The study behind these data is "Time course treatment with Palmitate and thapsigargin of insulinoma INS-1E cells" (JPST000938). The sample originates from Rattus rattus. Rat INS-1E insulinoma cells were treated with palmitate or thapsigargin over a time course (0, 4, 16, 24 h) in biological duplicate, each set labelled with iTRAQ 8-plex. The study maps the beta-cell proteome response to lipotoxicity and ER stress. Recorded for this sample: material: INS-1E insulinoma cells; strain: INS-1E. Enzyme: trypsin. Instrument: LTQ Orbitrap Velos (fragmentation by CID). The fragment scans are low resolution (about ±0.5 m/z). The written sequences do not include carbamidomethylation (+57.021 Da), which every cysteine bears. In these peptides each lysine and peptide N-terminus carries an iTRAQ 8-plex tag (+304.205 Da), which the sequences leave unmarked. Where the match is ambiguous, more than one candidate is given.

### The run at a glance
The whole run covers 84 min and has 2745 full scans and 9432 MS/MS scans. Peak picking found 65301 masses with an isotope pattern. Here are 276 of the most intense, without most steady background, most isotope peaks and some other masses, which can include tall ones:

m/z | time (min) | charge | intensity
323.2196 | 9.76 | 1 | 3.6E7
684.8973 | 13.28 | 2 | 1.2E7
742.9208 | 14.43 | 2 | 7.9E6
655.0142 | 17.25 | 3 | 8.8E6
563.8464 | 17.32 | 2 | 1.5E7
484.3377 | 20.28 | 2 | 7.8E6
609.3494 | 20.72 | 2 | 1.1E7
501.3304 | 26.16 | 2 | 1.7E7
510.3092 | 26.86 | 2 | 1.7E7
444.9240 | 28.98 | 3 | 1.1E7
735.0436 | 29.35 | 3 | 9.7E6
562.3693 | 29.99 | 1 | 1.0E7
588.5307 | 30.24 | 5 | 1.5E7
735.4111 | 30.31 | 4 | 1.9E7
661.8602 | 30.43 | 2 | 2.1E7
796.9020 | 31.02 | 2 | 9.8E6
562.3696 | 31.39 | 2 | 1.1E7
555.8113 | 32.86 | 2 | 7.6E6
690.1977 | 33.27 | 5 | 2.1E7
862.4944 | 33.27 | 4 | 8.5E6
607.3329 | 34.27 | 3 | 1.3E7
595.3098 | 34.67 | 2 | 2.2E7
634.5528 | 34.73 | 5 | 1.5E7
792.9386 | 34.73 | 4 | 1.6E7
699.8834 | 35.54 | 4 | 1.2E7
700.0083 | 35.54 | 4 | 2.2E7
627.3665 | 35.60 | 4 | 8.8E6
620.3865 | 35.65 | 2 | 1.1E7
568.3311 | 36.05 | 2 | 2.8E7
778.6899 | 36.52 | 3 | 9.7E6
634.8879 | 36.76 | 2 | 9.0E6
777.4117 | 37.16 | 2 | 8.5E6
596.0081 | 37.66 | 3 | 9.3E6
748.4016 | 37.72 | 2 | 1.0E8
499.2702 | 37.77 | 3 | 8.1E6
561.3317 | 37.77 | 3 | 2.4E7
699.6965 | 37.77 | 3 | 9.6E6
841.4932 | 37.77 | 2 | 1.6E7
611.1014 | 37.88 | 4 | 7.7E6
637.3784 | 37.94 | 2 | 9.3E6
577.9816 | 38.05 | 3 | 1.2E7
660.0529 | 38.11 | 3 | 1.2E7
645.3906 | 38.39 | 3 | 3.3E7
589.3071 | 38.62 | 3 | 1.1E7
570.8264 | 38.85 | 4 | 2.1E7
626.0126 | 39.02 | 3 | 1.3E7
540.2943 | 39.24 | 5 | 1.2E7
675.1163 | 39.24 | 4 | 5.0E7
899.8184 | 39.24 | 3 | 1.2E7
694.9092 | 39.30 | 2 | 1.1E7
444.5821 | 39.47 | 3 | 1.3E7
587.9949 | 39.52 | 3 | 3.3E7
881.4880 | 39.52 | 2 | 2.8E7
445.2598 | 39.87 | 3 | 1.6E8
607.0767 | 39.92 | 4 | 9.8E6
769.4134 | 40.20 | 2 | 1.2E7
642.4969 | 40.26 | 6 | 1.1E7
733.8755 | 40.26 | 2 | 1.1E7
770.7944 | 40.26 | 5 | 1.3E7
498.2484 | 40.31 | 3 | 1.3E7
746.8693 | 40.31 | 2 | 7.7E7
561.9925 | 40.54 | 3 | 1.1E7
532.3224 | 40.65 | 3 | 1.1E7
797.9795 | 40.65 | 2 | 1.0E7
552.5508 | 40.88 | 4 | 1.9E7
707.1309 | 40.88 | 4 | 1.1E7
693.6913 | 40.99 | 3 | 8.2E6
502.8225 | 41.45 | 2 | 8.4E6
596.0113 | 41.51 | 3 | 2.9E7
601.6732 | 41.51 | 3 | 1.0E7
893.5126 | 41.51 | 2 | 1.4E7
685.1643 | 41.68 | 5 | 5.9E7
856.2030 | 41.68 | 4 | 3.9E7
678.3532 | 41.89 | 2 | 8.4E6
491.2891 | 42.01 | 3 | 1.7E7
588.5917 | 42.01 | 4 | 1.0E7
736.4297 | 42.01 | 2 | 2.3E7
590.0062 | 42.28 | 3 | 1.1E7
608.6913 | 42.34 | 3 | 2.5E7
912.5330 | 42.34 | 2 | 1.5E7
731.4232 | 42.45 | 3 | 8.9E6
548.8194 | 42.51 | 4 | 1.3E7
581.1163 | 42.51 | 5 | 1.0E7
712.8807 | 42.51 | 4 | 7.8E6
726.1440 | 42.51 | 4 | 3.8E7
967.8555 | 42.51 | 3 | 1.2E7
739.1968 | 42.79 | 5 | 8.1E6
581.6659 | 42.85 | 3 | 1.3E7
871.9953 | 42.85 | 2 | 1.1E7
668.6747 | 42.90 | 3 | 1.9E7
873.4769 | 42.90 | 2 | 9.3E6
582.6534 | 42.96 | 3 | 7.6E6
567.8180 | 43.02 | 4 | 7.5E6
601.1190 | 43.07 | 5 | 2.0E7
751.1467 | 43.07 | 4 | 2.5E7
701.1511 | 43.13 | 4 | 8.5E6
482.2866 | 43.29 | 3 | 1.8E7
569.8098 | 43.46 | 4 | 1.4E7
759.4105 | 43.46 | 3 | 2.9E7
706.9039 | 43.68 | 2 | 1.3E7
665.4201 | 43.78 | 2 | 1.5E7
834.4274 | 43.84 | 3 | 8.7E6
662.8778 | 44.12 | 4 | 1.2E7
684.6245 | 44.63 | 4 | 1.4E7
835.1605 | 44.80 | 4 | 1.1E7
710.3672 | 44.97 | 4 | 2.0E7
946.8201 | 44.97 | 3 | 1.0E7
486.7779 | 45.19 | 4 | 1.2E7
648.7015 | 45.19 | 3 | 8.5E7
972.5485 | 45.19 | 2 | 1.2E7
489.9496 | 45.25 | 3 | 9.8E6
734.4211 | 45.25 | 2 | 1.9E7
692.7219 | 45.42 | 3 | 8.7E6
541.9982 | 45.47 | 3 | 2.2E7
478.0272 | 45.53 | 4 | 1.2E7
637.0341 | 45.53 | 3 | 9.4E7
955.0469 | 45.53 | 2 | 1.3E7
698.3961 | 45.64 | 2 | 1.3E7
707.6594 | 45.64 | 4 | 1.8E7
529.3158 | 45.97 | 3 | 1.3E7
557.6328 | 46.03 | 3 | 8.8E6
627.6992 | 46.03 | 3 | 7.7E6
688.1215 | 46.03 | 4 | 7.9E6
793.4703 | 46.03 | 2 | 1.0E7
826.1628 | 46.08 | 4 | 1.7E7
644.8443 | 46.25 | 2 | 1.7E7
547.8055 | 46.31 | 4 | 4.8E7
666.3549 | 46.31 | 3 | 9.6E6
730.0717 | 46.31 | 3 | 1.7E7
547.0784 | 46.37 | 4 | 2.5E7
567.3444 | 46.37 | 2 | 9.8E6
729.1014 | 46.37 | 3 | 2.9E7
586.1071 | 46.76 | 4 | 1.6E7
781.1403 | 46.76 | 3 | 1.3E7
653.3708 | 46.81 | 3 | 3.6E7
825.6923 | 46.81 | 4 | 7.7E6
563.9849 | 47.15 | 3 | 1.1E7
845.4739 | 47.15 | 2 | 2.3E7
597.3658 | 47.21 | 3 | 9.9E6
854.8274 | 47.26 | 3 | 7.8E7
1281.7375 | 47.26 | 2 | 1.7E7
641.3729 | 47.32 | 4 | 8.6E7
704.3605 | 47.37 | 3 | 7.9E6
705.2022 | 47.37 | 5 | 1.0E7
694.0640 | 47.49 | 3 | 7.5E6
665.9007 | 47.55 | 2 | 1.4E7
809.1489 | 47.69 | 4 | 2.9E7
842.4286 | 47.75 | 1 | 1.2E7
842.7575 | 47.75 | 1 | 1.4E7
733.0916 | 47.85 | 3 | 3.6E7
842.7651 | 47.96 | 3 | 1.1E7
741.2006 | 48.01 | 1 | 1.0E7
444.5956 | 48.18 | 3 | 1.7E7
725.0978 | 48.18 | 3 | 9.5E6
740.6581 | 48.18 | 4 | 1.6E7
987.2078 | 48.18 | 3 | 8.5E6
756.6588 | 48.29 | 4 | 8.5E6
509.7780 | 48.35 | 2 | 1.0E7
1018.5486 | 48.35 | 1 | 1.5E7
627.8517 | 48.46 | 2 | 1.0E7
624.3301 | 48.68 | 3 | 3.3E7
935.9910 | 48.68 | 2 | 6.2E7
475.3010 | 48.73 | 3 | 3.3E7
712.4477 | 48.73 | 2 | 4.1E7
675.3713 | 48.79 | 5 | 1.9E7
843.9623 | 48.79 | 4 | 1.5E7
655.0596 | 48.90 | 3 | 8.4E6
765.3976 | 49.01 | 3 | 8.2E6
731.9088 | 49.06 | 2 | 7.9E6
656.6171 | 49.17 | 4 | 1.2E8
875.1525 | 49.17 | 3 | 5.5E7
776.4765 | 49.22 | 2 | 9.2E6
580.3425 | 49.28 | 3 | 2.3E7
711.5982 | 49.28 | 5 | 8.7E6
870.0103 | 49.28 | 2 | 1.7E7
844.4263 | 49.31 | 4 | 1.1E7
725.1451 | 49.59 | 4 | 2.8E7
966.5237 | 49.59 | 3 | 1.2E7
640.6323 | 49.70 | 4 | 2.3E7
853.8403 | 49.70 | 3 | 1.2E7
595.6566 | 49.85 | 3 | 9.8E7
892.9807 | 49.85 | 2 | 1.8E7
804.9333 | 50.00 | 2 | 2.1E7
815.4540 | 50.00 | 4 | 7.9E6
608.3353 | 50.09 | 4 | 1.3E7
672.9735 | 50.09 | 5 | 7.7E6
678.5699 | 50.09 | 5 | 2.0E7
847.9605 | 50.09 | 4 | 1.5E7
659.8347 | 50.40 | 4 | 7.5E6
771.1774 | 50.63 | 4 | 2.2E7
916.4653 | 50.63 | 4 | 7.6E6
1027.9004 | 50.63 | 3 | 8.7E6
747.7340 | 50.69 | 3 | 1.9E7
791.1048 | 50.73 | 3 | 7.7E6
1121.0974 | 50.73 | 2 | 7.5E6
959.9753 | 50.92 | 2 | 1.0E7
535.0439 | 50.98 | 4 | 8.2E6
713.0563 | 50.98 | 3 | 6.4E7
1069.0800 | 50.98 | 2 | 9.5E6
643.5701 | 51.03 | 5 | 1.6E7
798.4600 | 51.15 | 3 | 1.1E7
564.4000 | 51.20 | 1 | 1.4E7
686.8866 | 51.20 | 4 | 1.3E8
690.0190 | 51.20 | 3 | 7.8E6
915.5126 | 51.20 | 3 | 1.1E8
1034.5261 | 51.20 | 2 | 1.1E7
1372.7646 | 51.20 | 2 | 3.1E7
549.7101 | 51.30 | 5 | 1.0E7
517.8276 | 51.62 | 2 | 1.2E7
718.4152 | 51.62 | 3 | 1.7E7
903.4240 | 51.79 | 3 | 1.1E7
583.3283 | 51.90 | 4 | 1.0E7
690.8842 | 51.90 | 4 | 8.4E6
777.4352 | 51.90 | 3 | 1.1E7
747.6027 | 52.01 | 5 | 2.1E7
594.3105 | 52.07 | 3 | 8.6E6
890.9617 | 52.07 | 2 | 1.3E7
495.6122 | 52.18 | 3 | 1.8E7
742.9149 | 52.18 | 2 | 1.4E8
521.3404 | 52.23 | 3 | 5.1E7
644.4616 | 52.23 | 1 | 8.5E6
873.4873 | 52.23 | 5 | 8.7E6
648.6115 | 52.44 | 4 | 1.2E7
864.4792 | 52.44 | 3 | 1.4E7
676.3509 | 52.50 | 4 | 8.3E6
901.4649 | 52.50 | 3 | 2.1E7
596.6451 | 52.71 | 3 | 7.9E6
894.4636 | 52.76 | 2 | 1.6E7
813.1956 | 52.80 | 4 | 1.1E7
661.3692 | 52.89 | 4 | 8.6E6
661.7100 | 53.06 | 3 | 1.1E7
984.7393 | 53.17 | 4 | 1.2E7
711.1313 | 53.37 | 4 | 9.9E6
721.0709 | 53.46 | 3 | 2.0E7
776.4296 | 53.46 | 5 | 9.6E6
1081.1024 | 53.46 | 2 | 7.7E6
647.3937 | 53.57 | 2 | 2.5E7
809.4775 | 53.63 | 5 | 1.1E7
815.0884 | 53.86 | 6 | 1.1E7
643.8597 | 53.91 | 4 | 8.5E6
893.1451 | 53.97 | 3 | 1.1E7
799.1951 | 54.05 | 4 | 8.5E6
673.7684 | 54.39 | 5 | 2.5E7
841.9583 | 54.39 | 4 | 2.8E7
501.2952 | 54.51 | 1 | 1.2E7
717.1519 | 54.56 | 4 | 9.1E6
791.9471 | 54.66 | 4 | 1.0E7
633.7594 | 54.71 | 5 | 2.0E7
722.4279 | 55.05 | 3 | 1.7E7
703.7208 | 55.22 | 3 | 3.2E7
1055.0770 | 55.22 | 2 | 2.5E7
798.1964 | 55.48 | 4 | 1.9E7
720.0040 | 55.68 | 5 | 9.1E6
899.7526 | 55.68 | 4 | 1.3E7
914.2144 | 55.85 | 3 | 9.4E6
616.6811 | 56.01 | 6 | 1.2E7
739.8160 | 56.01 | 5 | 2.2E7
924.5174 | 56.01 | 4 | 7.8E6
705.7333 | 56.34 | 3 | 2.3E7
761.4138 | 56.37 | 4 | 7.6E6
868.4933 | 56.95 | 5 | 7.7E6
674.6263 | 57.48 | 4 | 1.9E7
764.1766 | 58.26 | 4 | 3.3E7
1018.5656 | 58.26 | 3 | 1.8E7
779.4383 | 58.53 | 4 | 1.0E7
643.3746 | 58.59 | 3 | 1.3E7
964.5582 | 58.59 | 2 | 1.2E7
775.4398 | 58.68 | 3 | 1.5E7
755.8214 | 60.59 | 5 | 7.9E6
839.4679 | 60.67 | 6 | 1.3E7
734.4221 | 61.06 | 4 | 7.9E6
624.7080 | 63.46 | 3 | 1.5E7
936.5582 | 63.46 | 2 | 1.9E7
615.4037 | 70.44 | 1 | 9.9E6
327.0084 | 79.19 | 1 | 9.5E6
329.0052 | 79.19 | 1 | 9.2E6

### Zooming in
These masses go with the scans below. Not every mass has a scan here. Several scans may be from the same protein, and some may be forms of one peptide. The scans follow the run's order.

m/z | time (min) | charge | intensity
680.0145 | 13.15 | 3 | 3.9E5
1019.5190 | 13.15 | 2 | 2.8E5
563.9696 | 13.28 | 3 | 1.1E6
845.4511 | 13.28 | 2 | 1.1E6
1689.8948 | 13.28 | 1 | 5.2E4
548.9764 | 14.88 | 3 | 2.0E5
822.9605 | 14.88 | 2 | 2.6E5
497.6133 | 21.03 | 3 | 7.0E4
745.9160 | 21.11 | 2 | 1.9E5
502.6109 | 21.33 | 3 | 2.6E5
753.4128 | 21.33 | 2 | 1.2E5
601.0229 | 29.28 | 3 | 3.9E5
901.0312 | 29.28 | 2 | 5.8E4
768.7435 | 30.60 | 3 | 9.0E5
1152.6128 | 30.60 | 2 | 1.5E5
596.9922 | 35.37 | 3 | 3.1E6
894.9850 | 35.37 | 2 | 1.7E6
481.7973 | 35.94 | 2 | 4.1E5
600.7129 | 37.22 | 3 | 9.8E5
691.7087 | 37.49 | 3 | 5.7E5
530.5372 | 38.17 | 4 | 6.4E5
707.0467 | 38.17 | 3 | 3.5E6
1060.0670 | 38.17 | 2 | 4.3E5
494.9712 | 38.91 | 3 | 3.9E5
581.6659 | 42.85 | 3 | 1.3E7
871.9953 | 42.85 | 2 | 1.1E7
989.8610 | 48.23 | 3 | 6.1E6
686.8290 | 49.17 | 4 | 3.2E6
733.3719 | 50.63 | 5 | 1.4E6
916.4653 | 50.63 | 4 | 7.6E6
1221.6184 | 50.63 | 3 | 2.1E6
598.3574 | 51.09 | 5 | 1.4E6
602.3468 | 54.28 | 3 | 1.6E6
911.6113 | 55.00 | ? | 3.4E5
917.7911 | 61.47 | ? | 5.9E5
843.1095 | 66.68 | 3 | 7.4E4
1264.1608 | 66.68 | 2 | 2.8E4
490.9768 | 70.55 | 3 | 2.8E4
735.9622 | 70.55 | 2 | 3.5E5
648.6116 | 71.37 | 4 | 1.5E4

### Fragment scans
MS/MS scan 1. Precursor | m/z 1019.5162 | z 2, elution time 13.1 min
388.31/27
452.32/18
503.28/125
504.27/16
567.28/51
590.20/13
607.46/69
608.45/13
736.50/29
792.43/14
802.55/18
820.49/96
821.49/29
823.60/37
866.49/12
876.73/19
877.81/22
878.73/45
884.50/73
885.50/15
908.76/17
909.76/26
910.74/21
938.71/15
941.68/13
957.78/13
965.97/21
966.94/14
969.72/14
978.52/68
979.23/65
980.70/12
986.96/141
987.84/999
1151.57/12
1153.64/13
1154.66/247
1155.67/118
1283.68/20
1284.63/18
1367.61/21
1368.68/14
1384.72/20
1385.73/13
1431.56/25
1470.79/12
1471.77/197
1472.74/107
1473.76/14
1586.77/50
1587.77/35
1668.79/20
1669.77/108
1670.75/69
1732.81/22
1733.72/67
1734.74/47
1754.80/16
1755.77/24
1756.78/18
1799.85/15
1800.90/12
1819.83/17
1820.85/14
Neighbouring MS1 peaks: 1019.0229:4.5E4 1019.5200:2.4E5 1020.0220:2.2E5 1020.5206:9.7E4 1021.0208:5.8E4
Peptide matches:
* M(+15.99)DSTEPAYSEKR, confident, 99%
Protein: Elongation factor 1-alpha 2 (Eef1a2, P62632, Rattus norvegicus)
Annotated peaks: y2 (607.46); y3 (736.50); y4 (823.60); y7 (1154.66); y8 (1283.68); y10 (1471.77); y11 (1586.77); b1 (452.32); b2 (567.28); b5 (884.50); b10 (1431.56); y2 isotope (608.45); b5 isotope (885.50); y7 isotope (1155.67); y10 isotope (1472.74); y11 isotope (1587.77)

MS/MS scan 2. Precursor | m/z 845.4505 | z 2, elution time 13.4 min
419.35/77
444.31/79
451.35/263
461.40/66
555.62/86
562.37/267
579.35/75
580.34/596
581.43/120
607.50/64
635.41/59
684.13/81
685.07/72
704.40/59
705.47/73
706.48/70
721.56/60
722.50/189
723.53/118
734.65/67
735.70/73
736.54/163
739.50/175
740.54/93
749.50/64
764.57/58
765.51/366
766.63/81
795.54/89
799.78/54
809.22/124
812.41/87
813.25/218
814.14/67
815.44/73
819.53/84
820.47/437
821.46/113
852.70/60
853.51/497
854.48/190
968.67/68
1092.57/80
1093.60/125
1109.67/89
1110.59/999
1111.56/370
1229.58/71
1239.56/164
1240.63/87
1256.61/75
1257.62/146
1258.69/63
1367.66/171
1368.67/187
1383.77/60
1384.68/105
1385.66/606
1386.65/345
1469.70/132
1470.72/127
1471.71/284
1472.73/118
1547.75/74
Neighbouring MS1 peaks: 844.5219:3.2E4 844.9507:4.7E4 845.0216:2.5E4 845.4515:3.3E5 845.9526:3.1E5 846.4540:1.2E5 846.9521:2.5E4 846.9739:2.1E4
Peptide matches:
* RFNDGTDEK, confident, 99%
Protein: ATP synthase F(1) complex subunit alpha, mitochondrial (Atp5f1a, P15999, Rattus norvegicus)
Annotated peaks: y1 (451.35); y2 (580.34); y5 (853.51); y8 (1229.58); b1 (461.40); b3 (722.50); b7 (1110.59); b8 (1239.56); y2-H2O (562.37); b3-H2O (704.40); b3-NH3 (705.47); b4-H2O (819.53); b4-NH3 (820.47); b7-H2O (1092.57); b7-NH3 (1093.60); y2 isotope (581.43); b4-NH3 isotope (821.46); y5 isotope (854.48); b7 isotope (1111.56); b8 isotope (1240.63)

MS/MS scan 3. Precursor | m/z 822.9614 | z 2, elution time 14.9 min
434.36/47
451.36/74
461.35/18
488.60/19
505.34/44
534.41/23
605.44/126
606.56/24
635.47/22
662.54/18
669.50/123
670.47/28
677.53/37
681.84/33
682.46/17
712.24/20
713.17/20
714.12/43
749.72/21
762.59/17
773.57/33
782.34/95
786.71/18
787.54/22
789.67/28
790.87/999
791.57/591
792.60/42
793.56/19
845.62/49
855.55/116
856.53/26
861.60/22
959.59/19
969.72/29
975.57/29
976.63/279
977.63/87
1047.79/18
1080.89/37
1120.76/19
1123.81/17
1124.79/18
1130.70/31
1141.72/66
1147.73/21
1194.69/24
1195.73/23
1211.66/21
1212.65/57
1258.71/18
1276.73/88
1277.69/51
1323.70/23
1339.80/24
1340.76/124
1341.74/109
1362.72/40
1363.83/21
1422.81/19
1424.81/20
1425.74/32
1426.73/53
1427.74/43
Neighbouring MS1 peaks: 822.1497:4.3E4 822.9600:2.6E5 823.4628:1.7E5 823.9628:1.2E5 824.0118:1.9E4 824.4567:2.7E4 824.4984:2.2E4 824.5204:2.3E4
Peptide matches:
* RLTDADAM(+15.99)K, confident, 98%
Protein: ATP synthase F(1) complex subunit alpha, mitochondrial (Atp5f1a, P15999, Rattus norvegicus)
Annotated peaks: y1 (451.36); y3 (669.50); y5 (855.55); b1 (461.35); b5 (861.60); b6 (976.63); b8 (1194.69); y1-NH3 (434.36); b4-NH3 (773.57); b6-NH3 (959.59); y3 isotope (670.47); y5 isotope (856.53); b6 isotope (977.63)

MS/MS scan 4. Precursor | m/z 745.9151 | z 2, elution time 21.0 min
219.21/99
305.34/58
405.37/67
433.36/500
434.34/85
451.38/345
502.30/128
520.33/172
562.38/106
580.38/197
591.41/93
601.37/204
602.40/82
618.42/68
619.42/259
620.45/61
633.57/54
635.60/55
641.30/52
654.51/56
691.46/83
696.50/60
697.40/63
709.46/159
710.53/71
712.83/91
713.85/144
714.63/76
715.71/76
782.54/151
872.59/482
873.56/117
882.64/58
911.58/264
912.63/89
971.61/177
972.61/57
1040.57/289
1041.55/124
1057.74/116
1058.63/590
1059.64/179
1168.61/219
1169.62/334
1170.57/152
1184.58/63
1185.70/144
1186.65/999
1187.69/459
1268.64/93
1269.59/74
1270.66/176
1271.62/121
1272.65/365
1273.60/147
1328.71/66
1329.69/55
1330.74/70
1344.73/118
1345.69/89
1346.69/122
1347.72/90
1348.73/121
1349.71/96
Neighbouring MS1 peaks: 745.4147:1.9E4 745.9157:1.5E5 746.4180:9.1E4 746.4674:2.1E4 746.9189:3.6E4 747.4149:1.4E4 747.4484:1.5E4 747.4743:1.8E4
Peptide matches:
* QSVYEEK, confident, 99%
Protein: Eukaryotic translation initiation factor 3 subunit A (Eif3a, Q1JU68, Rattus norvegicus)
Annotated peaks: y1 (451.38); y2 (580.38); y3 (709.46); y4 (872.59); y5 (971.61); y6 (1058.63); b1 (433.36); b2 (520.33); b3 (619.42); b4 (782.54); b5 (911.58); b6 (1040.57); y2-H2O (562.38); y3-H2O (691.46); b2-H2O (502.30); b3-H2O (601.37); a1 (405.37); a3 (591.41); b3 isotope (620.45); y3 isotope (710.53); y4 isotope (873.56); b5 isotope (912.63); y5 isotope (972.61); b6 isotope (1041.55); y6 isotope (1059.64)

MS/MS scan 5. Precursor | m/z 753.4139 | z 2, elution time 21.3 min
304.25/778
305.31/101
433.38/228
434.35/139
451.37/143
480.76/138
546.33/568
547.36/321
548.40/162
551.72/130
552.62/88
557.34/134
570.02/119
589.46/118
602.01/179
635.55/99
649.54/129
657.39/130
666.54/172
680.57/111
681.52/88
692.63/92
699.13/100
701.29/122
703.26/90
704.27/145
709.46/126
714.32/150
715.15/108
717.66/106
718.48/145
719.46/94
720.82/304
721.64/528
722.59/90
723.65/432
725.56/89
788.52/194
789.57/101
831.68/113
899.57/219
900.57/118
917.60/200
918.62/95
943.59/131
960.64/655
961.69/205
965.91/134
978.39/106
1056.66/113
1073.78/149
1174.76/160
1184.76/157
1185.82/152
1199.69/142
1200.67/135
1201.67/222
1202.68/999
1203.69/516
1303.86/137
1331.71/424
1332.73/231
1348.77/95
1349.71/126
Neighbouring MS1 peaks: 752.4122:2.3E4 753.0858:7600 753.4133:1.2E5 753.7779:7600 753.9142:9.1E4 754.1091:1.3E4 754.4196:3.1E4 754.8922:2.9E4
Peptide matches:
* QRELEIEER, confident, 99%
Protein: Eukaryotic translation initiation factor 3 subunit A (Eif3a, Q1JU68, Rattus norvegicus)
Annotated peaks: y2 (304.25); y4 (546.33); y6 (788.52); y7 (917.60); b2 (589.46); b3 (718.48); b4 (831.68); b5 (960.64); b7 (1202.68); b8 (1331.71); y7-H2O (899.57); b5-NH3 (943.59); b7-H2O (1184.76); b1 or y3 (433.38); b6-NH3 or y8-NH3 (1056.66); b6 or y8 (1073.78); y6 isotope (789.57); y7-H2O isotope (900.57); y7 isotope (918.62); b5 isotope (961.69); b7 isotope (1203.69); b8 isotope (1332.73)

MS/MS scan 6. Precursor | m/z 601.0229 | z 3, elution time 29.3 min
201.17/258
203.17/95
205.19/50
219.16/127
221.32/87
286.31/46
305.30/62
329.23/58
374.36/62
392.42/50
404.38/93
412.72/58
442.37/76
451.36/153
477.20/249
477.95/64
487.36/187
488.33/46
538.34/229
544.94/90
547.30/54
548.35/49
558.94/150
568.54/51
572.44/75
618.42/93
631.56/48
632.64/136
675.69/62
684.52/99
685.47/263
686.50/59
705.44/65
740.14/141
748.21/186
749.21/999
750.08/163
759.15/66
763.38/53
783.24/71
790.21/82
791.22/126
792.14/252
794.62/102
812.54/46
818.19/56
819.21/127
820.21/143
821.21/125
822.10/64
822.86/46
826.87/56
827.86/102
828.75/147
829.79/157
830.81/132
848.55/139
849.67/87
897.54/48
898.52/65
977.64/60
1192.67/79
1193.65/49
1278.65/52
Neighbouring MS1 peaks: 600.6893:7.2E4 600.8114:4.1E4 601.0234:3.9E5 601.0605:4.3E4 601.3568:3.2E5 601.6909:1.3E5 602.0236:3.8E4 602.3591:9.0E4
Peptide matches:
* SKEYFSK, confident, 99%
Protein: Peroxiredoxin-1 (Prdx1, Q63716, Rattus norvegicus) (or a close relative)
Annotated peaks: y1 (451.36); y2 (538.34); y3 (685.47); y4 (848.55); y5 (977.64); y6^2 (705.44); b1 (392.42); b2^2 (412.72); b3^2 (477.20); b4^2 (558.94); b5^2 (632.64); y3 isotope (686.50); y4 isotope (849.67)

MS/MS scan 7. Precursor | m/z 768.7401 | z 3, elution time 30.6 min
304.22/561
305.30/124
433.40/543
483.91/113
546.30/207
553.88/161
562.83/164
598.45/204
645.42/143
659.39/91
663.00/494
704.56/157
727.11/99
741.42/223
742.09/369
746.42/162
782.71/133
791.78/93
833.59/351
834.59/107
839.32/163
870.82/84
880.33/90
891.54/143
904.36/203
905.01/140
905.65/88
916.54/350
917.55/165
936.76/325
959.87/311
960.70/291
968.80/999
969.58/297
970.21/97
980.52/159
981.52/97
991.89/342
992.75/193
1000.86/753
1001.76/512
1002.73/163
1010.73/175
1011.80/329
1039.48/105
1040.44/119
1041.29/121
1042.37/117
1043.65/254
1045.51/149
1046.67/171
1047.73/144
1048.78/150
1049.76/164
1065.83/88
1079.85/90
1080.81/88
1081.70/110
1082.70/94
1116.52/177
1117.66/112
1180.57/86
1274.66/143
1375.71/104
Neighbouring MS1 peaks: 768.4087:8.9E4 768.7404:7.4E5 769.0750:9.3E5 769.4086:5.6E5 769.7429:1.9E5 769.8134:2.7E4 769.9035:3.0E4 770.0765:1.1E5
Peptide matches:
* QKTGTAEM(+15.99)SSILEER, fairly confident, 90%
Protein: ATP synthase F(1) complex subunit alpha, mitochondrial (Atp5f1a, P15999, Rattus norvegicus)
Annotated peaks: y2 (304.22); y4 (546.30); y5 (659.39); y6 (746.42); y7 (833.59); y8 (980.52); y10 (1180.57); b3^2 (483.91); b6^2 (598.45); b7^2 (663.00); b11^2 (880.33); b13^2 (1000.86); b14^2 (1065.83); y3 or b1 (433.40); y14^2 or b12^2 (936.76); y7 isotope (834.59); y8 isotope (981.52)

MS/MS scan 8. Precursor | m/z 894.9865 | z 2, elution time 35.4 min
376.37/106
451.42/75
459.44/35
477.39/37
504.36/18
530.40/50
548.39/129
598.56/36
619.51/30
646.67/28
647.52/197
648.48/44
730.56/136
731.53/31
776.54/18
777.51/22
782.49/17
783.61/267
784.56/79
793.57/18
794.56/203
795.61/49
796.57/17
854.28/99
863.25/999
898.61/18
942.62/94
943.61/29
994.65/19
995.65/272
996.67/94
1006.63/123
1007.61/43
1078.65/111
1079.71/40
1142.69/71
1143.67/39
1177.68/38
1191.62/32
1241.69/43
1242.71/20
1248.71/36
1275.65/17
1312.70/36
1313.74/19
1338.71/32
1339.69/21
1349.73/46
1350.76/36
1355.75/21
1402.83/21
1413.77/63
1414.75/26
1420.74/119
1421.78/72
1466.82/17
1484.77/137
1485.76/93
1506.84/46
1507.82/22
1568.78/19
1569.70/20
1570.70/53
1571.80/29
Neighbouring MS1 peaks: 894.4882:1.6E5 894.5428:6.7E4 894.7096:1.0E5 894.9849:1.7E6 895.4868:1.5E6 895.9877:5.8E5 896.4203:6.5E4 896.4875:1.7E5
Peptide matches:
* ATAVM(+15.99)PDGQFK, confident, 99%
Protein: Peroxiredoxin-1 (Prdx1, Q63716, Rattus norvegicus)
Annotated peaks: y1 (451.42); y2 (598.56); y4 (783.61); y5 (898.61); y6 (995.65); y7 (1142.69); y8 (1241.69); y9 (1312.70); y10 (1413.77); b1 (376.37); b2 (477.39); b3 (548.39); b4 (647.52); b5 (794.56); b7 (1006.63); b9 (1191.62); b10 (1338.71); b2-H2O (459.44); b3-H2O (530.40); b5-H2O (776.54); b5-NH3 (777.51); a4 (619.51); b4 isotope (648.48); y4 isotope (784.56); b5 isotope (795.61); y6 isotope (996.67); b7 isotope (1007.61); y7 isotope (1143.67); y8 isotope (1242.71); y9 isotope (1313.74); b10 isotope (1339.69); y10 isotope (1414.75)

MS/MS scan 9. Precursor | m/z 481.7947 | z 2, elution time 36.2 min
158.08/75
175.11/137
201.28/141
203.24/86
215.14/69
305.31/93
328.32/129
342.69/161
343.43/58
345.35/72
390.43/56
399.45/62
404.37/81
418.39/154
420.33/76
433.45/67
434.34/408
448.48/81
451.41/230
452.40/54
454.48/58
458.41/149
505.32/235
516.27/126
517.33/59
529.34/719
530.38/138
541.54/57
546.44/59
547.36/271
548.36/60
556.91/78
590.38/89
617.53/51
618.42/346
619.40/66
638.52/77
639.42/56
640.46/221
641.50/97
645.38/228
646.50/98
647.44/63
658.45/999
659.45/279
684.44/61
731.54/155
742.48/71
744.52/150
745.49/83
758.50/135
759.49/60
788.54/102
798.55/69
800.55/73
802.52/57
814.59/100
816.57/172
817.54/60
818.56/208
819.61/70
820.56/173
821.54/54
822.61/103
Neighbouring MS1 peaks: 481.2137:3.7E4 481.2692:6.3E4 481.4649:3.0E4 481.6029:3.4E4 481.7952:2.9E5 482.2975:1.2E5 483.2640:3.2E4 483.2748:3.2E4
Peptide matches: no confident match

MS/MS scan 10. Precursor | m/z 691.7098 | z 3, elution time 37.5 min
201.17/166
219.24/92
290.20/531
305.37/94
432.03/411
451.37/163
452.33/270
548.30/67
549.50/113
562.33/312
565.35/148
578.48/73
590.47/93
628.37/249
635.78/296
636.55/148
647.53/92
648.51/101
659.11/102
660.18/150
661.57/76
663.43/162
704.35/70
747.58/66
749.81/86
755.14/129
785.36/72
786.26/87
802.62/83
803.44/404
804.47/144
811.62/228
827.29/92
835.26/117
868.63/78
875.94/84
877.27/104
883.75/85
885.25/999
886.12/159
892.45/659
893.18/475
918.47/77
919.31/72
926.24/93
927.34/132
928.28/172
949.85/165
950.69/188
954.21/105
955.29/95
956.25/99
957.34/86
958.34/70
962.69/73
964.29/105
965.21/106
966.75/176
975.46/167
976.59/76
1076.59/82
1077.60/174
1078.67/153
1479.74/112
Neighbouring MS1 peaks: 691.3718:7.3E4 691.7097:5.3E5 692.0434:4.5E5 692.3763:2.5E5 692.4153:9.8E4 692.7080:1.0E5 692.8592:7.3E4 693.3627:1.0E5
Peptide matches:
* FLTKGDNNAVDDR, confident, 99%
Protein: Signal peptidase complex catalytic subunit SEC11A (Sec11a, P42667, Rattus norvegicus)
Annotated peaks: y2 (290.20); y7 (803.44); y8 (918.47); y9 (975.46); y10^2 (704.35); y11^2 (755.14); y12^2 (811.62); b1 (452.33); b2 (565.35); b5^2 (578.48); b6^2 (635.78); b10^2 (835.26); b11^2 (892.45); y12-H2O^2 (802.62); b3-H2O (648.51); b11-H2O^2 (883.75); y7 isotope (804.47); y9 isotope (976.59)

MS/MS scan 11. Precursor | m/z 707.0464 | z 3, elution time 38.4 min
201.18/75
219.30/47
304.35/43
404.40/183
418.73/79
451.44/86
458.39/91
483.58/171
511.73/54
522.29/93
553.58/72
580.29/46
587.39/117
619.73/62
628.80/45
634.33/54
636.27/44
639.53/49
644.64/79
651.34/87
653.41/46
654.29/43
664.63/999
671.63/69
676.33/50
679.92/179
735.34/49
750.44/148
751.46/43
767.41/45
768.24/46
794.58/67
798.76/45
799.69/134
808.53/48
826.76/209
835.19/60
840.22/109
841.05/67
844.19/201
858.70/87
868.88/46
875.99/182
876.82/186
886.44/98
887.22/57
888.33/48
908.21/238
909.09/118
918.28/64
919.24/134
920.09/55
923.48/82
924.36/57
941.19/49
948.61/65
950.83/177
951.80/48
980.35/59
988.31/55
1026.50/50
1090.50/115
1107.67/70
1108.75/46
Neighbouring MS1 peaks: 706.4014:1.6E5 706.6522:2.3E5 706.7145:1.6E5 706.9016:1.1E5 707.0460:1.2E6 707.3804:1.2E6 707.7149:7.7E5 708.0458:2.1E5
Peptide matches:
* VKEGM(+15.99)SIVEAM(+15.99)ER, confident, 99%
Protein: Peptidyl-prolyl cis-trans isomerase A (Ppia, P10111, Rattus norvegicus)
Annotated peaks: y2 (304.35); y3 (451.44); y4 (522.29); y5 (651.34); y6 (750.44); y12^2 (858.70); b1 (404.40); b3^2 (483.58); b9^2 (799.69); b10^2 (835.19); y5-NH3 (634.33); y6 isotope (751.46)

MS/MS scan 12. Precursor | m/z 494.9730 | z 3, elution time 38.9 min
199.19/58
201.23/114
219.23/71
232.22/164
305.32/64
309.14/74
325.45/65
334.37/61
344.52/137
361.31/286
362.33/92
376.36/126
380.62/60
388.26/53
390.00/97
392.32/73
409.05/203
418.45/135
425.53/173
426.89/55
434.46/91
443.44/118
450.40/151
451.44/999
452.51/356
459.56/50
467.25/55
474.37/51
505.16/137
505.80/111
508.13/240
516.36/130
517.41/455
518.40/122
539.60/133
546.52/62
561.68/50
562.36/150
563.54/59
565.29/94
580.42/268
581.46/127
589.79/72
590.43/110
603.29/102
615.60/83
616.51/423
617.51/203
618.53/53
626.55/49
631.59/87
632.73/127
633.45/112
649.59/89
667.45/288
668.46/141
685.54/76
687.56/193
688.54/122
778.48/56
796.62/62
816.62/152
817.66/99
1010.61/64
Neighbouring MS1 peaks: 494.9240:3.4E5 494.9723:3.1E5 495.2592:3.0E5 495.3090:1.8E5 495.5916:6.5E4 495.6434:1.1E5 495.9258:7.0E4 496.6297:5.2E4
Peptide matches:
* LVVAESEK, confident, 99%
Protein: Nuclear mitotic apparatus protein 1 (Numa1, F1LW91, Rattus norvegicus)
Annotated peaks: y1 (451.44); y2 (580.42); y3 (667.45); y3^2 (334.37); y4 (796.62); y5^2 (434.46); b1 (418.45); b2 (517.41); b3 (616.51); b4 (687.56); b4^2 (344.52); b5 (816.62); b5^2 (409.05); y4-H2O (778.48); b6-H2O^2 (443.44); b2 isotope (518.40); y2 isotope (581.46); b3 isotope (617.51); y3 isotope (668.46); b5 isotope (817.66)

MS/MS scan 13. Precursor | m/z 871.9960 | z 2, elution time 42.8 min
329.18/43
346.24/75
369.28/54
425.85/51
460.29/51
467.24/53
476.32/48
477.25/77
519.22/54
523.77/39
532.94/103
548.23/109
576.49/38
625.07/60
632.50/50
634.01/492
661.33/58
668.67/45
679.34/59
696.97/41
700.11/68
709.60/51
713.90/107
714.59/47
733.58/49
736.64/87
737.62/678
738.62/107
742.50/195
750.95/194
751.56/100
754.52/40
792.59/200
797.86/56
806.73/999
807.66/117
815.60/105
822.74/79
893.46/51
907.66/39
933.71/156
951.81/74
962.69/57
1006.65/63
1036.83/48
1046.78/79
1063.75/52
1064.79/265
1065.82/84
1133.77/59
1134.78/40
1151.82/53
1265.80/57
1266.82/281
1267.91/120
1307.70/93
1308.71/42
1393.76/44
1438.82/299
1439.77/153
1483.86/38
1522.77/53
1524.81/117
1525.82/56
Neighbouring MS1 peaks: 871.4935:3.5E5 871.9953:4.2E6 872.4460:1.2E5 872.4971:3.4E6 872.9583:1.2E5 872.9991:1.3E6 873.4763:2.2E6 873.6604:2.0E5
Peptide matches:
* KITISDCGQL, confident, 99%
Protein: Peptidyl-prolyl cis-trans isomerase A (Ppia, P10111, Rattus norvegicus)
Annotated peaks: y4 (477.25); y6 (679.34); y7 (792.59); y8 (893.46); y9 (1006.65); b1 (737.62); b3 (951.81); b4 (1064.79); b5 (1151.82); b6 (1266.82); b6^2 (634.01); b7^2 (713.90); b8 (1483.86); b8^2 (742.50); b9^2 (806.73); y4-NH3 (460.29); y6-H2O (661.33); b3-H2O (933.71); b4-H2O (1046.78); b5-H2O (1133.77); a1 (709.60); a2 (822.74); a4 (1036.83); b1 isotope (738.62); b4 isotope (1065.82); b6 isotope (1267.91)

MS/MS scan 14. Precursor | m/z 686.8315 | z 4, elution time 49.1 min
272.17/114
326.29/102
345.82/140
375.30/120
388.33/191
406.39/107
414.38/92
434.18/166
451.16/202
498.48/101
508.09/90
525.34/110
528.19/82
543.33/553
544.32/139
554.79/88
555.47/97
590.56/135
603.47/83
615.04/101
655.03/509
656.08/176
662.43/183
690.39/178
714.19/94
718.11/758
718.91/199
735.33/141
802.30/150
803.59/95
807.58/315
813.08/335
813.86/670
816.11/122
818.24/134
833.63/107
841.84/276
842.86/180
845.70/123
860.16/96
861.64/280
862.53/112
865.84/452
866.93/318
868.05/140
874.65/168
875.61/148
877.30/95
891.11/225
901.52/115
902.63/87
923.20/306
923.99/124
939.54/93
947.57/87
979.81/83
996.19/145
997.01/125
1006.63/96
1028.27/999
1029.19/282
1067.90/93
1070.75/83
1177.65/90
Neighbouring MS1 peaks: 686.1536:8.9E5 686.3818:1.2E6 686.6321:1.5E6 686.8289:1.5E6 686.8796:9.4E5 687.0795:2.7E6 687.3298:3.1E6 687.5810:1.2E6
Peptide matches:
* THFPLDVQW(+31.99)NDLDYM(+15.99)DARR, leaning, 75%
Protein: Lysosomal alpha-glucosidase (Gaa, Q6P7A9, Rattus norvegicus), if the peptide is right
Annotated peaks: y6^2 (414.38); y12^2 (816.11); y13^2 (865.84); y14^2 (923.20); y15^2 (979.81); y16^2 (1028.27); b1 (406.39); b2 (543.33); b2^2 (272.17); b3 (690.39); b3^2 (345.82); b11^2 (845.70); b2-H2O (525.34); a3 (662.43); b2 isotope (544.32)

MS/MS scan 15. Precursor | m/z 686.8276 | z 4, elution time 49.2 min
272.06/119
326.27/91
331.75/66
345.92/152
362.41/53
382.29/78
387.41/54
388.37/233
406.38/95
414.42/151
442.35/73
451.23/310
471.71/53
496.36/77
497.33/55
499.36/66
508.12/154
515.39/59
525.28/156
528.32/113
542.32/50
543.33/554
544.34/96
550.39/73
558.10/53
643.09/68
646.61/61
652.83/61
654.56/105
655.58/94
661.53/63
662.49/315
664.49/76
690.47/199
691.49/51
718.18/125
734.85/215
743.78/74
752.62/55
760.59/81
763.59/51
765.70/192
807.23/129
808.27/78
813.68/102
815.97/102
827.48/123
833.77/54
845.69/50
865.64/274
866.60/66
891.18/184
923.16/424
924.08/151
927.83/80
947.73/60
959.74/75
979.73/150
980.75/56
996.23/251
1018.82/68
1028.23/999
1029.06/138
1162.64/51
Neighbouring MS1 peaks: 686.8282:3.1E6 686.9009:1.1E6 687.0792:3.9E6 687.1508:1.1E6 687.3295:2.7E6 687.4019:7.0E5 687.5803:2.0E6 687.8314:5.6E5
Peptide matches:
* THFPLDVQW(+31.99)NDLDYM(+15.99)DARR, fairly confident, 85%
Protein: Lysosomal alpha-glucosidase (Gaa, Q6P7A9, Rattus norvegicus)
Annotated peaks: y5 (664.49); y6 (827.48); y6^2 (414.42); y8^2 (528.32); y10^2 (643.09); y12^2 (815.97); y13^2 (865.64); y14^2 (923.16); y15^2 (979.73); y16^2 (1028.23); y17^3 (734.85); b1 (406.38); b2 (543.33); b3 (690.47); b3^2 (345.92); b5^2 (451.23); b7^2 (558.10); b11^2 (845.69); b13^2 (959.74); y4-H2O (499.36); b2-H2O (525.28); a2 (515.39); a3 (662.49); b2 isotope (544.34); b3 isotope (691.49)

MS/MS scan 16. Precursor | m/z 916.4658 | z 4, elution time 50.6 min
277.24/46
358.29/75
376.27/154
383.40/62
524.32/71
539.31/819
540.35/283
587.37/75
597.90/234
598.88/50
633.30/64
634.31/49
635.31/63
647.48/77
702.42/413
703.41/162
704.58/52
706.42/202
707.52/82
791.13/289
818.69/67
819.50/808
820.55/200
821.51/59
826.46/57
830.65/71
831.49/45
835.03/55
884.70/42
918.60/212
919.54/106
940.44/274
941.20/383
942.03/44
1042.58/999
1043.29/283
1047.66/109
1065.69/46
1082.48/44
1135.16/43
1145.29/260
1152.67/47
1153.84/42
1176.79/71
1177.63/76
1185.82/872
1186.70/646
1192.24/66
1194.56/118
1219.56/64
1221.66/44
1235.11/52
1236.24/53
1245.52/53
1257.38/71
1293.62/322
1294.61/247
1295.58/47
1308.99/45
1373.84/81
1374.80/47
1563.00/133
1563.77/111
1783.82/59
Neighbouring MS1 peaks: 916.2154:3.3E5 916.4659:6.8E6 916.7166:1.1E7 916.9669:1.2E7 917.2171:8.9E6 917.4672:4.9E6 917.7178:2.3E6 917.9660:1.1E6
Peptide matches:
* SGDAAIVEM(+15.99)VPGKPM(+15.99)CVESFSQYPPLGR, fairly confident, 90%
Protein: Elongation factor 1-alpha 2 (Eef1a2, P62632, Rattus norvegicus)
Annotated peaks: y5 (539.31); y6 (702.42); y15 (1783.82); y18^2 (1185.82); y18^3 (791.13); y19^2 (1235.11); b4 (635.31); b5 (706.42); b6 (819.50); b7 (918.60); b8 (1047.66); b9 (1194.56); b9^2 (597.90); b10 (1293.62); b13^2 (940.44); b17^2 (1192.24); b20^2 (1373.84); b23^2 (1563.00); y14-H2O^2 (835.03); y5 isotope (540.35); y6 isotope (703.41); b5 isotope (707.52); b6 isotope (820.55); b7 isotope (919.54); b10 isotope (1294.61)

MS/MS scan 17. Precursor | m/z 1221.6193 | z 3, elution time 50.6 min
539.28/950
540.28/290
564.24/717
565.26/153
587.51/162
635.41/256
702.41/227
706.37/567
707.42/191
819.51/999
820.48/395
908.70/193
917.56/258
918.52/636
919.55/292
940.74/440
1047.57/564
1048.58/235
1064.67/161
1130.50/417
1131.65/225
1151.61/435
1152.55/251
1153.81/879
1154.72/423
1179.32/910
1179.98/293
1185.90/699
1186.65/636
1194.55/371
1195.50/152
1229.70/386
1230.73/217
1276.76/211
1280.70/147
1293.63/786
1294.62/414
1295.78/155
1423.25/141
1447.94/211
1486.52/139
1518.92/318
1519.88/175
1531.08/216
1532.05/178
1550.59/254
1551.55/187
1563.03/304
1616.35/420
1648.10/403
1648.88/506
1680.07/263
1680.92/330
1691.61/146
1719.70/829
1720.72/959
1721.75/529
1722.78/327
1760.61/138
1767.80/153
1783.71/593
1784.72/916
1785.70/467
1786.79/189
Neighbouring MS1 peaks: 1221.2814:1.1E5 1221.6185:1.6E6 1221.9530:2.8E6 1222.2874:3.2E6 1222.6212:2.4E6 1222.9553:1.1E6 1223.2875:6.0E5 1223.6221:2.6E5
Same neutral mass as scan 16, at another charge and at about the same time. The peaks in common include that scan's b9, b10, b13^2, b23^2, y5, y6, y15 and y18^2.
Peptide matches:
* SGDAAIVEM(+15.99)VPGKPM(+15.99)CVESFSQYPPLGR, confident, 99%
Protein: Elongation factor 1-alpha 2 (Eef1a2, P62632, Rattus norvegicus)
Annotated peaks: y5 (539.28); y6 (702.41); y8 (917.56); y9 (1064.67); y10 (1151.61); y11 (1280.70); y15 (1783.71); y18^2 (1185.90); y25^2 (1550.59); b3 (564.24); b4 (635.41); b5 (706.37); b6 (819.51); b7 (918.52); b8 (1047.57); b9 (1194.55); b10 (1293.63); b13^2 (940.74); b23^2 (1563.03); y5 isotope (540.28); b3 isotope (565.26); b5 isotope (707.42); b6 isotope (820.48); b7 isotope (919.55); b8 isotope (1048.58); y10 isotope (1152.55); b9 isotope (1195.50); b10 isotope (1294.62)

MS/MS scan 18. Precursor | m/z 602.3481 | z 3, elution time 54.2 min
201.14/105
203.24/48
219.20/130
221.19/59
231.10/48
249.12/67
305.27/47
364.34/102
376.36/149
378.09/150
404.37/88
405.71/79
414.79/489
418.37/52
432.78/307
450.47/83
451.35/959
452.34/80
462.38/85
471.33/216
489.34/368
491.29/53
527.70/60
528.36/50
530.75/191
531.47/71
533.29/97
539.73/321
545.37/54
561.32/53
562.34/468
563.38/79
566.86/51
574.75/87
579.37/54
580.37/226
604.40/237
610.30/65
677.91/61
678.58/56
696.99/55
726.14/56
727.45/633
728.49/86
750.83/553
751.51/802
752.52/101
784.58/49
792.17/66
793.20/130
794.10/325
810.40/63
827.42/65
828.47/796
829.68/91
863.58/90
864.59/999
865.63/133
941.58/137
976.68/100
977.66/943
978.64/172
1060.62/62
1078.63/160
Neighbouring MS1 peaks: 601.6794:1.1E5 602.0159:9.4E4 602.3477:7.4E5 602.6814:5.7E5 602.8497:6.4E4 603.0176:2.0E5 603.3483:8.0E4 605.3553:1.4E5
Peptide matches:
* VEAFLITM(+15.99)EK, confident, 99%
Protein: Insulin-degrading enzyme (Ide, P35559, Rattus norvegicus)
Annotated peaks: y1 (451.35); y2 (580.37); y3 (727.45); y3^2 (364.34); y4 (828.47); y4^2 (414.79); y5 (941.58); y5^2 (471.33); b1 (404.37); b2 (533.29); b3 (604.40); b4 (751.51); b5 (864.59); b5^2 (432.78); b6 (977.66); b6^2 (489.34); b7 (1078.63); b7^2 (539.73); b9^2 (677.91); y4-H2O (810.40); y5-H2O^2 (462.38); b7-H2O (1060.62); a1 (376.36); y1 isotope (452.34); y3 isotope (728.49); b4 isotope (752.52); b5 isotope (865.63); b6 isotope (978.64)

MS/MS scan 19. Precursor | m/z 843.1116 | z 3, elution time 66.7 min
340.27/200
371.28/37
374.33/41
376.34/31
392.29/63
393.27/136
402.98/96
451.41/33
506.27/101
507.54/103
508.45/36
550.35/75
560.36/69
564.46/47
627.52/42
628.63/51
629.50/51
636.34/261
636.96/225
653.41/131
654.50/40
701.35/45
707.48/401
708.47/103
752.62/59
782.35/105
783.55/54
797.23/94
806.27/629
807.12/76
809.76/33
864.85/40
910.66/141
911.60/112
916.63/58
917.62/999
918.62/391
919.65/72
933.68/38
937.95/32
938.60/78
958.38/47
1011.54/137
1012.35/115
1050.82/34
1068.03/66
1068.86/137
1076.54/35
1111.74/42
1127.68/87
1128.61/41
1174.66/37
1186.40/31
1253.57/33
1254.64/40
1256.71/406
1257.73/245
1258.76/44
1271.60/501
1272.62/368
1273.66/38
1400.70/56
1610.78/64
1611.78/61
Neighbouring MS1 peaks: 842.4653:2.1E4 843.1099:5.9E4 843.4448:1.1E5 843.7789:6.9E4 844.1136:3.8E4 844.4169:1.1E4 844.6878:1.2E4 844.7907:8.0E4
Peptide matches:
* SPAFPLPLEPYTQEFLW(+31.99)R, fairly confident, 90%
Protein: General transcription factor 3C polypeptide 1 (Gtf3c1, Q63505, Rattus norvegicus)
Annotated peaks: y2 (393.27); y3 (506.27); y4 (653.41); y5 (782.35); y7 (1011.54); y8 (1174.66); y9 (1271.60); y10 (1400.70); y12 (1610.78); y12^2 (806.27); y17^2 (1068.86); b1 (392.29); b3 (560.36); b4 (707.48); b5^2 (402.98); b6 (917.62); b8 (1127.68); b9 (1256.71); b14^2 (937.95); y9-NH3 (1254.64); y9-H2O^2 (627.52); y9^2 or y4-NH3 (636.34); y4 isotope (654.50); b4 isotope (708.47); b6 isotope (918.62); b8 isotope (1128.61); b9 isotope (1257.73); y9 isotope (1272.62); y12 isotope (1611.78)

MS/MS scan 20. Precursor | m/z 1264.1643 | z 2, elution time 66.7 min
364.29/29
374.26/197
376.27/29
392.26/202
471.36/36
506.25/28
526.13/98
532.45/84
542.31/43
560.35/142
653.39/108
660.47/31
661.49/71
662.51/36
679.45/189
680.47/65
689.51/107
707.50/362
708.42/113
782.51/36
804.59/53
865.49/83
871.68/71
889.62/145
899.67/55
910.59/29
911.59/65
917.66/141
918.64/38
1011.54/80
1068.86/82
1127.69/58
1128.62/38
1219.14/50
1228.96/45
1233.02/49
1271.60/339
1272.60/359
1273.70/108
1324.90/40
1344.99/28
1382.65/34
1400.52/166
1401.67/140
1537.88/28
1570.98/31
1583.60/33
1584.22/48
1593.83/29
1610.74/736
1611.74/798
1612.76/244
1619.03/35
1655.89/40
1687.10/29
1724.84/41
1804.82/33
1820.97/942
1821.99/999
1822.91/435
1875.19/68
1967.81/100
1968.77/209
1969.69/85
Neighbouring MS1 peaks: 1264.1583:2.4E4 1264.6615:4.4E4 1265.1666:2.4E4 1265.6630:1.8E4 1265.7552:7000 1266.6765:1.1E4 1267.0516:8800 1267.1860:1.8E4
The same neutral mass as scan 19, in a different charge state and at about the same time. Shared peaks include that scan's y3, y4, y5, y7, y9, y10, y12 and y17^2.
Peptide matches:
* SPAFPLPLEPYTQEFLW(+31.99)R, fairly confident, 85%
Protein: General transcription factor 3C polypeptide 1 (Gtf3c1, Q63505, Rattus norvegicus)
Annotated peaks: y3 (506.25); y4 (653.39); y5 (782.51); y6 (910.59); y7 (1011.54); y9 (1271.60); y10 (1400.52); y12 (1610.74); y14 (1820.97); y15 (1967.81); y17^2 (1068.86); b1 (392.26); b3 (560.35); b4 (707.50); b5 (804.59); b6 (917.66); b8 (1127.69); b14 (1875.19); y2-NH3 (376.27); y10-H2O (1382.65); y12-NH3 (1593.83); b2-H2O (471.36); b3-H2O (542.31); b4-H2O (689.51); b6-H2O (899.67); a1 (364.29); a3 (532.45); a4 (679.45); a6 (889.62); b4 isotope (708.42); b6 isotope (918.64); b8 isotope (1128.62); y10 isotope (1401.67); y12 isotope (1611.74); y14 isotope (1821.99)

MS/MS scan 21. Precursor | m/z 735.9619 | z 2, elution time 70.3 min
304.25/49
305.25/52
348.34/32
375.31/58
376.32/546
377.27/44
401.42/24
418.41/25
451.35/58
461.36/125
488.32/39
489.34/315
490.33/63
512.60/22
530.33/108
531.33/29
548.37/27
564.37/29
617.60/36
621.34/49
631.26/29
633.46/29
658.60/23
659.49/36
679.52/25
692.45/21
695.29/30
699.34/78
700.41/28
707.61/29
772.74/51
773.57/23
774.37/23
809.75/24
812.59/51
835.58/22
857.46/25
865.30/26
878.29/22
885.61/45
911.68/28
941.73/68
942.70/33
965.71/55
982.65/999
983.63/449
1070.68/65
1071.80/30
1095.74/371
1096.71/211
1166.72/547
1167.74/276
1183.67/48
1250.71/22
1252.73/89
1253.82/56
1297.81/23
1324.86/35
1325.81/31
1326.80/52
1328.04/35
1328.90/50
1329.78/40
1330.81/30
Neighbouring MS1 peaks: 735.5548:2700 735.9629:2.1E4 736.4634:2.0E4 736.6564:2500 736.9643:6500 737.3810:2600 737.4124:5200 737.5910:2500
Peptide matches:
* ALPILEELLR, confident, 99%
Protein: Protein O-mannosyl-transferase TMTC3 (Tmtc3, A6IG92, Rattus norvegicus)
Annotated peaks: y3 (401.42); y4 (530.33); y5 (659.49); y7 (885.61); y8 (982.65); y9 (1095.74); y9^2 (548.37); b1 (376.32); b2 (489.34); b5 (812.59); b6 (941.73); b7 (1070.68); b8 (1183.67); y8-NH3 (965.71); a1 (348.34); a2 (461.36); b1 isotope (377.27); b2 isotope (490.33); y4 isotope (531.33); b6 isotope (942.70); y8 isotope (983.63); b7 isotope (1071.80); y9 isotope (1096.71)

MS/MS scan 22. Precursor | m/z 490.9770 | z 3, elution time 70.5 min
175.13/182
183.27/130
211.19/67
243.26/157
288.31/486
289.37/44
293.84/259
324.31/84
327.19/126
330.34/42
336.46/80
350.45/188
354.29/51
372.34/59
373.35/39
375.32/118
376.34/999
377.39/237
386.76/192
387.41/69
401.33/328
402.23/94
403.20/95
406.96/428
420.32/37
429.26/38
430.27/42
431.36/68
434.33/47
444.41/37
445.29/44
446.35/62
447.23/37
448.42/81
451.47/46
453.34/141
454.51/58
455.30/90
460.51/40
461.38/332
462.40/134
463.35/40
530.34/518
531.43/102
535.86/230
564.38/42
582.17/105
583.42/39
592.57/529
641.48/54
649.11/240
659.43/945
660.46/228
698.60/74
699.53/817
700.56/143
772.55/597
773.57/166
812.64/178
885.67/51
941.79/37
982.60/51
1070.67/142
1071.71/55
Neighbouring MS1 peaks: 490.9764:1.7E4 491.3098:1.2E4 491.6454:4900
Same neutral mass as scan 21, at another charge and at about the same time. The peaks in common include scan 21's b5, b6, b7, y3, y4, y5, y7 and y8.
Peptide matches:
* ALPILEELLR, confident, 99%
Protein: Protein O-mannosyl-transferase TMTC3 (Tmtc3, A6IG92, Rattus norvegicus)
Annotated peaks: y1 (175.13); y2 (288.31); y3 (401.33); y4 (530.34); y5 (659.43); y5^2 (330.34); y6 (772.55); y6^2 (386.76); y7 (885.67); y8 (982.60); b1 (376.34); b3^2 (293.84); b4 (699.53); b4^2 (350.45); b5 (812.64); b5^2 (406.96); b6 (941.79); b7 (1070.67); b7^2 (535.86); b8^2 (592.57); b9^2 (649.11); y5-H2O (641.48); y7-H2O^2 (434.33); a2 (461.38); b1 isotope (377.39); y3 isotope (402.23); y4 isotope (531.43); y5 isotope (660.46); b4 isotope (700.56); y6 isotope (773.57); b7 isotope (1071.71)

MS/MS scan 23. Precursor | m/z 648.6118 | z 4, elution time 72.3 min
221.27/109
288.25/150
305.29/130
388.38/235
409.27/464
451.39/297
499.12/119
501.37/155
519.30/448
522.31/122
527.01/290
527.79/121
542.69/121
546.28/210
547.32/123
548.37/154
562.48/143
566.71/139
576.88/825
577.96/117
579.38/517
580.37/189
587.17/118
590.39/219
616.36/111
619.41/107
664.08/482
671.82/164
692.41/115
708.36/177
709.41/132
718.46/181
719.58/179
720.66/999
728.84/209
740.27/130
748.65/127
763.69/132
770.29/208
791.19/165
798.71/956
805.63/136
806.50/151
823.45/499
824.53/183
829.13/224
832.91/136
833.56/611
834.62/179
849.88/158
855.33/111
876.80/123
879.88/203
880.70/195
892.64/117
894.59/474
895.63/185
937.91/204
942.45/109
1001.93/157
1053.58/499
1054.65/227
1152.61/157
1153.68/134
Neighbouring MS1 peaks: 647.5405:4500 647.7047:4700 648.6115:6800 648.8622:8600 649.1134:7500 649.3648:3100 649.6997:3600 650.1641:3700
Peptide matches:
* TIAQDYGVLKADEGISFR, confident, 99%
Protein: Peroxiredoxin-1 (Prdx1, Q63716, Rattus norvegicus)
Annotated peaks: y3 (409.27); y4 (522.31); y5 (579.38); y6 (708.36); y7 (823.45); y8 (894.59); y9^2 (664.08); y10^2 (720.66); y11^2 (770.29); y12^2 (798.71); b2 (519.30); b3 (590.39); b4 (718.46); b5 (833.56); b7 (1053.58); b8 (1152.61); b8^2 (576.88); b10^2 (849.88); b2-H2O (501.37); y5 isotope (580.37); y7 isotope (824.53); b5 isotope (834.62); y8 isotope (895.63); b7 isotope (1054.65); b8 isotope (1153.68)

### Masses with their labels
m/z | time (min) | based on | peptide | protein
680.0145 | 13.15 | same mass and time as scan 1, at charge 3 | M(+15.99)DSTEPAYSEKR | Eef1a2
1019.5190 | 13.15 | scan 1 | M(+15.99)DSTEPAYSEKR | Eef1a2
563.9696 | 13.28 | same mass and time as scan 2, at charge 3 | RFNDGTDEK | Atp5f1a
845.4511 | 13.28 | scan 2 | RFNDGTDEK | Atp5f1a
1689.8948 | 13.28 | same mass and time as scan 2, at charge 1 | RFNDGTDEK | Atp5f1a
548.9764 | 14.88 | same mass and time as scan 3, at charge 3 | RLTDADAM(+15.99)K | Atp5f1a
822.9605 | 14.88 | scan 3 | RLTDADAM(+15.99)K | Atp5f1a
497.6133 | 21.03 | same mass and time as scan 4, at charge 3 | QSVYEEK | Eif3a
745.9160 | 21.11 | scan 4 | QSVYEEK | Eif3a
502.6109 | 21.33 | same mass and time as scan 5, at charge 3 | QRELEIEER | Eif3a
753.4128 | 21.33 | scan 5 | QRELEIEER | Eif3a
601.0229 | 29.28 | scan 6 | SKEYFSK | Prdx1 (or a close relative)
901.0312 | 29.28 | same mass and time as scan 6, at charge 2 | SKEYFSK | Prdx1 (or a close relative)
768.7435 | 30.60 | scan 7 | QKTGTAEM(+15.99)SSILEER | Atp5f1a
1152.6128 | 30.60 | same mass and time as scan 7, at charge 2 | QKTGTAEM(+15.99)SSILEER | Atp5f1a
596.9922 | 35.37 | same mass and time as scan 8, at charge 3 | ATAVM(+15.99)PDGQFK | Prdx1
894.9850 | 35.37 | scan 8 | ATAVM(+15.99)PDGQFK | Prdx1
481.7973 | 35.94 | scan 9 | unknown | -
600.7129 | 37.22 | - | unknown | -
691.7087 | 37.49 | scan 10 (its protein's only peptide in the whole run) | FLTKGDNNAVDDR | Sec11a (rests on one peptide)
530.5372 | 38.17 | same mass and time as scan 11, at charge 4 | VKEGM(+15.99)SIVEAM(+15.99)ER | Ppia
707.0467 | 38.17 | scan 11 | VKEGM(+15.99)SIVEAM(+15.99)ER | Ppia
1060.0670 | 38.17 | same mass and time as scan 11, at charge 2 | VKEGM(+15.99)SIVEAM(+15.99)ER | Ppia
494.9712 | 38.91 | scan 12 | LVVAESEK | Numa1
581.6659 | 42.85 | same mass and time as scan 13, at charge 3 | KITISDCGQL | Ppia
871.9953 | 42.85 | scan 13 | KITISDCGQL | Ppia
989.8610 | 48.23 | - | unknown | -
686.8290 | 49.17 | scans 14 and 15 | THFPLDVQW(+31.99)NDLDYM(+15.99)DARR | Gaa
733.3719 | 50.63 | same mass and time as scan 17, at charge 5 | SGDAAIVEM(+15.99)VPGKPM(+15.99)CVESFSQYPPLGR | Eef1a2
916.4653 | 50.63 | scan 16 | SGDAAIVEM(+15.99)VPGKPM(+15.99)CVESFSQYPPLGR | Eef1a2
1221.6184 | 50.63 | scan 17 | SGDAAIVEM(+15.99)VPGKPM(+15.99)CVESFSQYPPLGR | Eef1a2
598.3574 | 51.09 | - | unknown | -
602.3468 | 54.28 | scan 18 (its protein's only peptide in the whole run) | VEAFLITM(+15.99)EK | Ide (rests on one peptide)
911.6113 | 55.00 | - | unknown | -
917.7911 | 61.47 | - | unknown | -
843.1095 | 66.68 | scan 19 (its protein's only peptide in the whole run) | SPAFPLPLEPYTQEFLW(+31.99)R | Gtf3c1 (rests on one peptide)
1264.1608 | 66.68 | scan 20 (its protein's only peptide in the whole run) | SPAFPLPLEPYTQEFLW(+31.99)R | Gtf3c1 (rests on one peptide)
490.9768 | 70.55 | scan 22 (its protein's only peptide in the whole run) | ALPILEELLR | Tmtc3 (rests on one peptide)
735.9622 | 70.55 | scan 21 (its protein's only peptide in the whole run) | ALPILEELLR | Tmtc3 (rests on one peptide)
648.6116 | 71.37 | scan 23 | TIAQDYGVLKADEGISFR | Prdx1

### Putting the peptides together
- Scans 1, 16 and 17: 2 peptides of Elongation factor 1-alpha 2 (Eef1a2, P62632, Rattus norvegicus). These scans cover residues 155-166 and 396-423 of its 463 residues.
- Scans 2, 3 and 7: 3 peptides of ATP synthase F(1) complex subunit alpha, mitochondrial (Atp5f1a, P15999, Rattus norvegicus). These scans cover residues 44-58, 231-239 and 262-270 of its 553 residues.
- Scans 4 and 5: 2 peptides of Eukaryotic translation initiation factor 3 subunit A (Eif3a, Q1JU68, Rattus norvegicus). These scans cover residues 769-775 and 860-868 of its 1354 residues.
- Scans 6, 8 and 23: 3 peptides of Peroxiredoxin-1 (Prdx1, Q63716, Rattus norvegicus). These scans cover residues 17-27, 111-128 and 191-197 of its 199 residues. 1 of the peptides could also come from a close relative.
- Scans 11 and 13: 2 peptides of Peptidyl-prolyl cis-trans isomerase A (Ppia, P10111, Rattus norvegicus). These scans cover residues 132-144 and 155-164 of its 164 residues.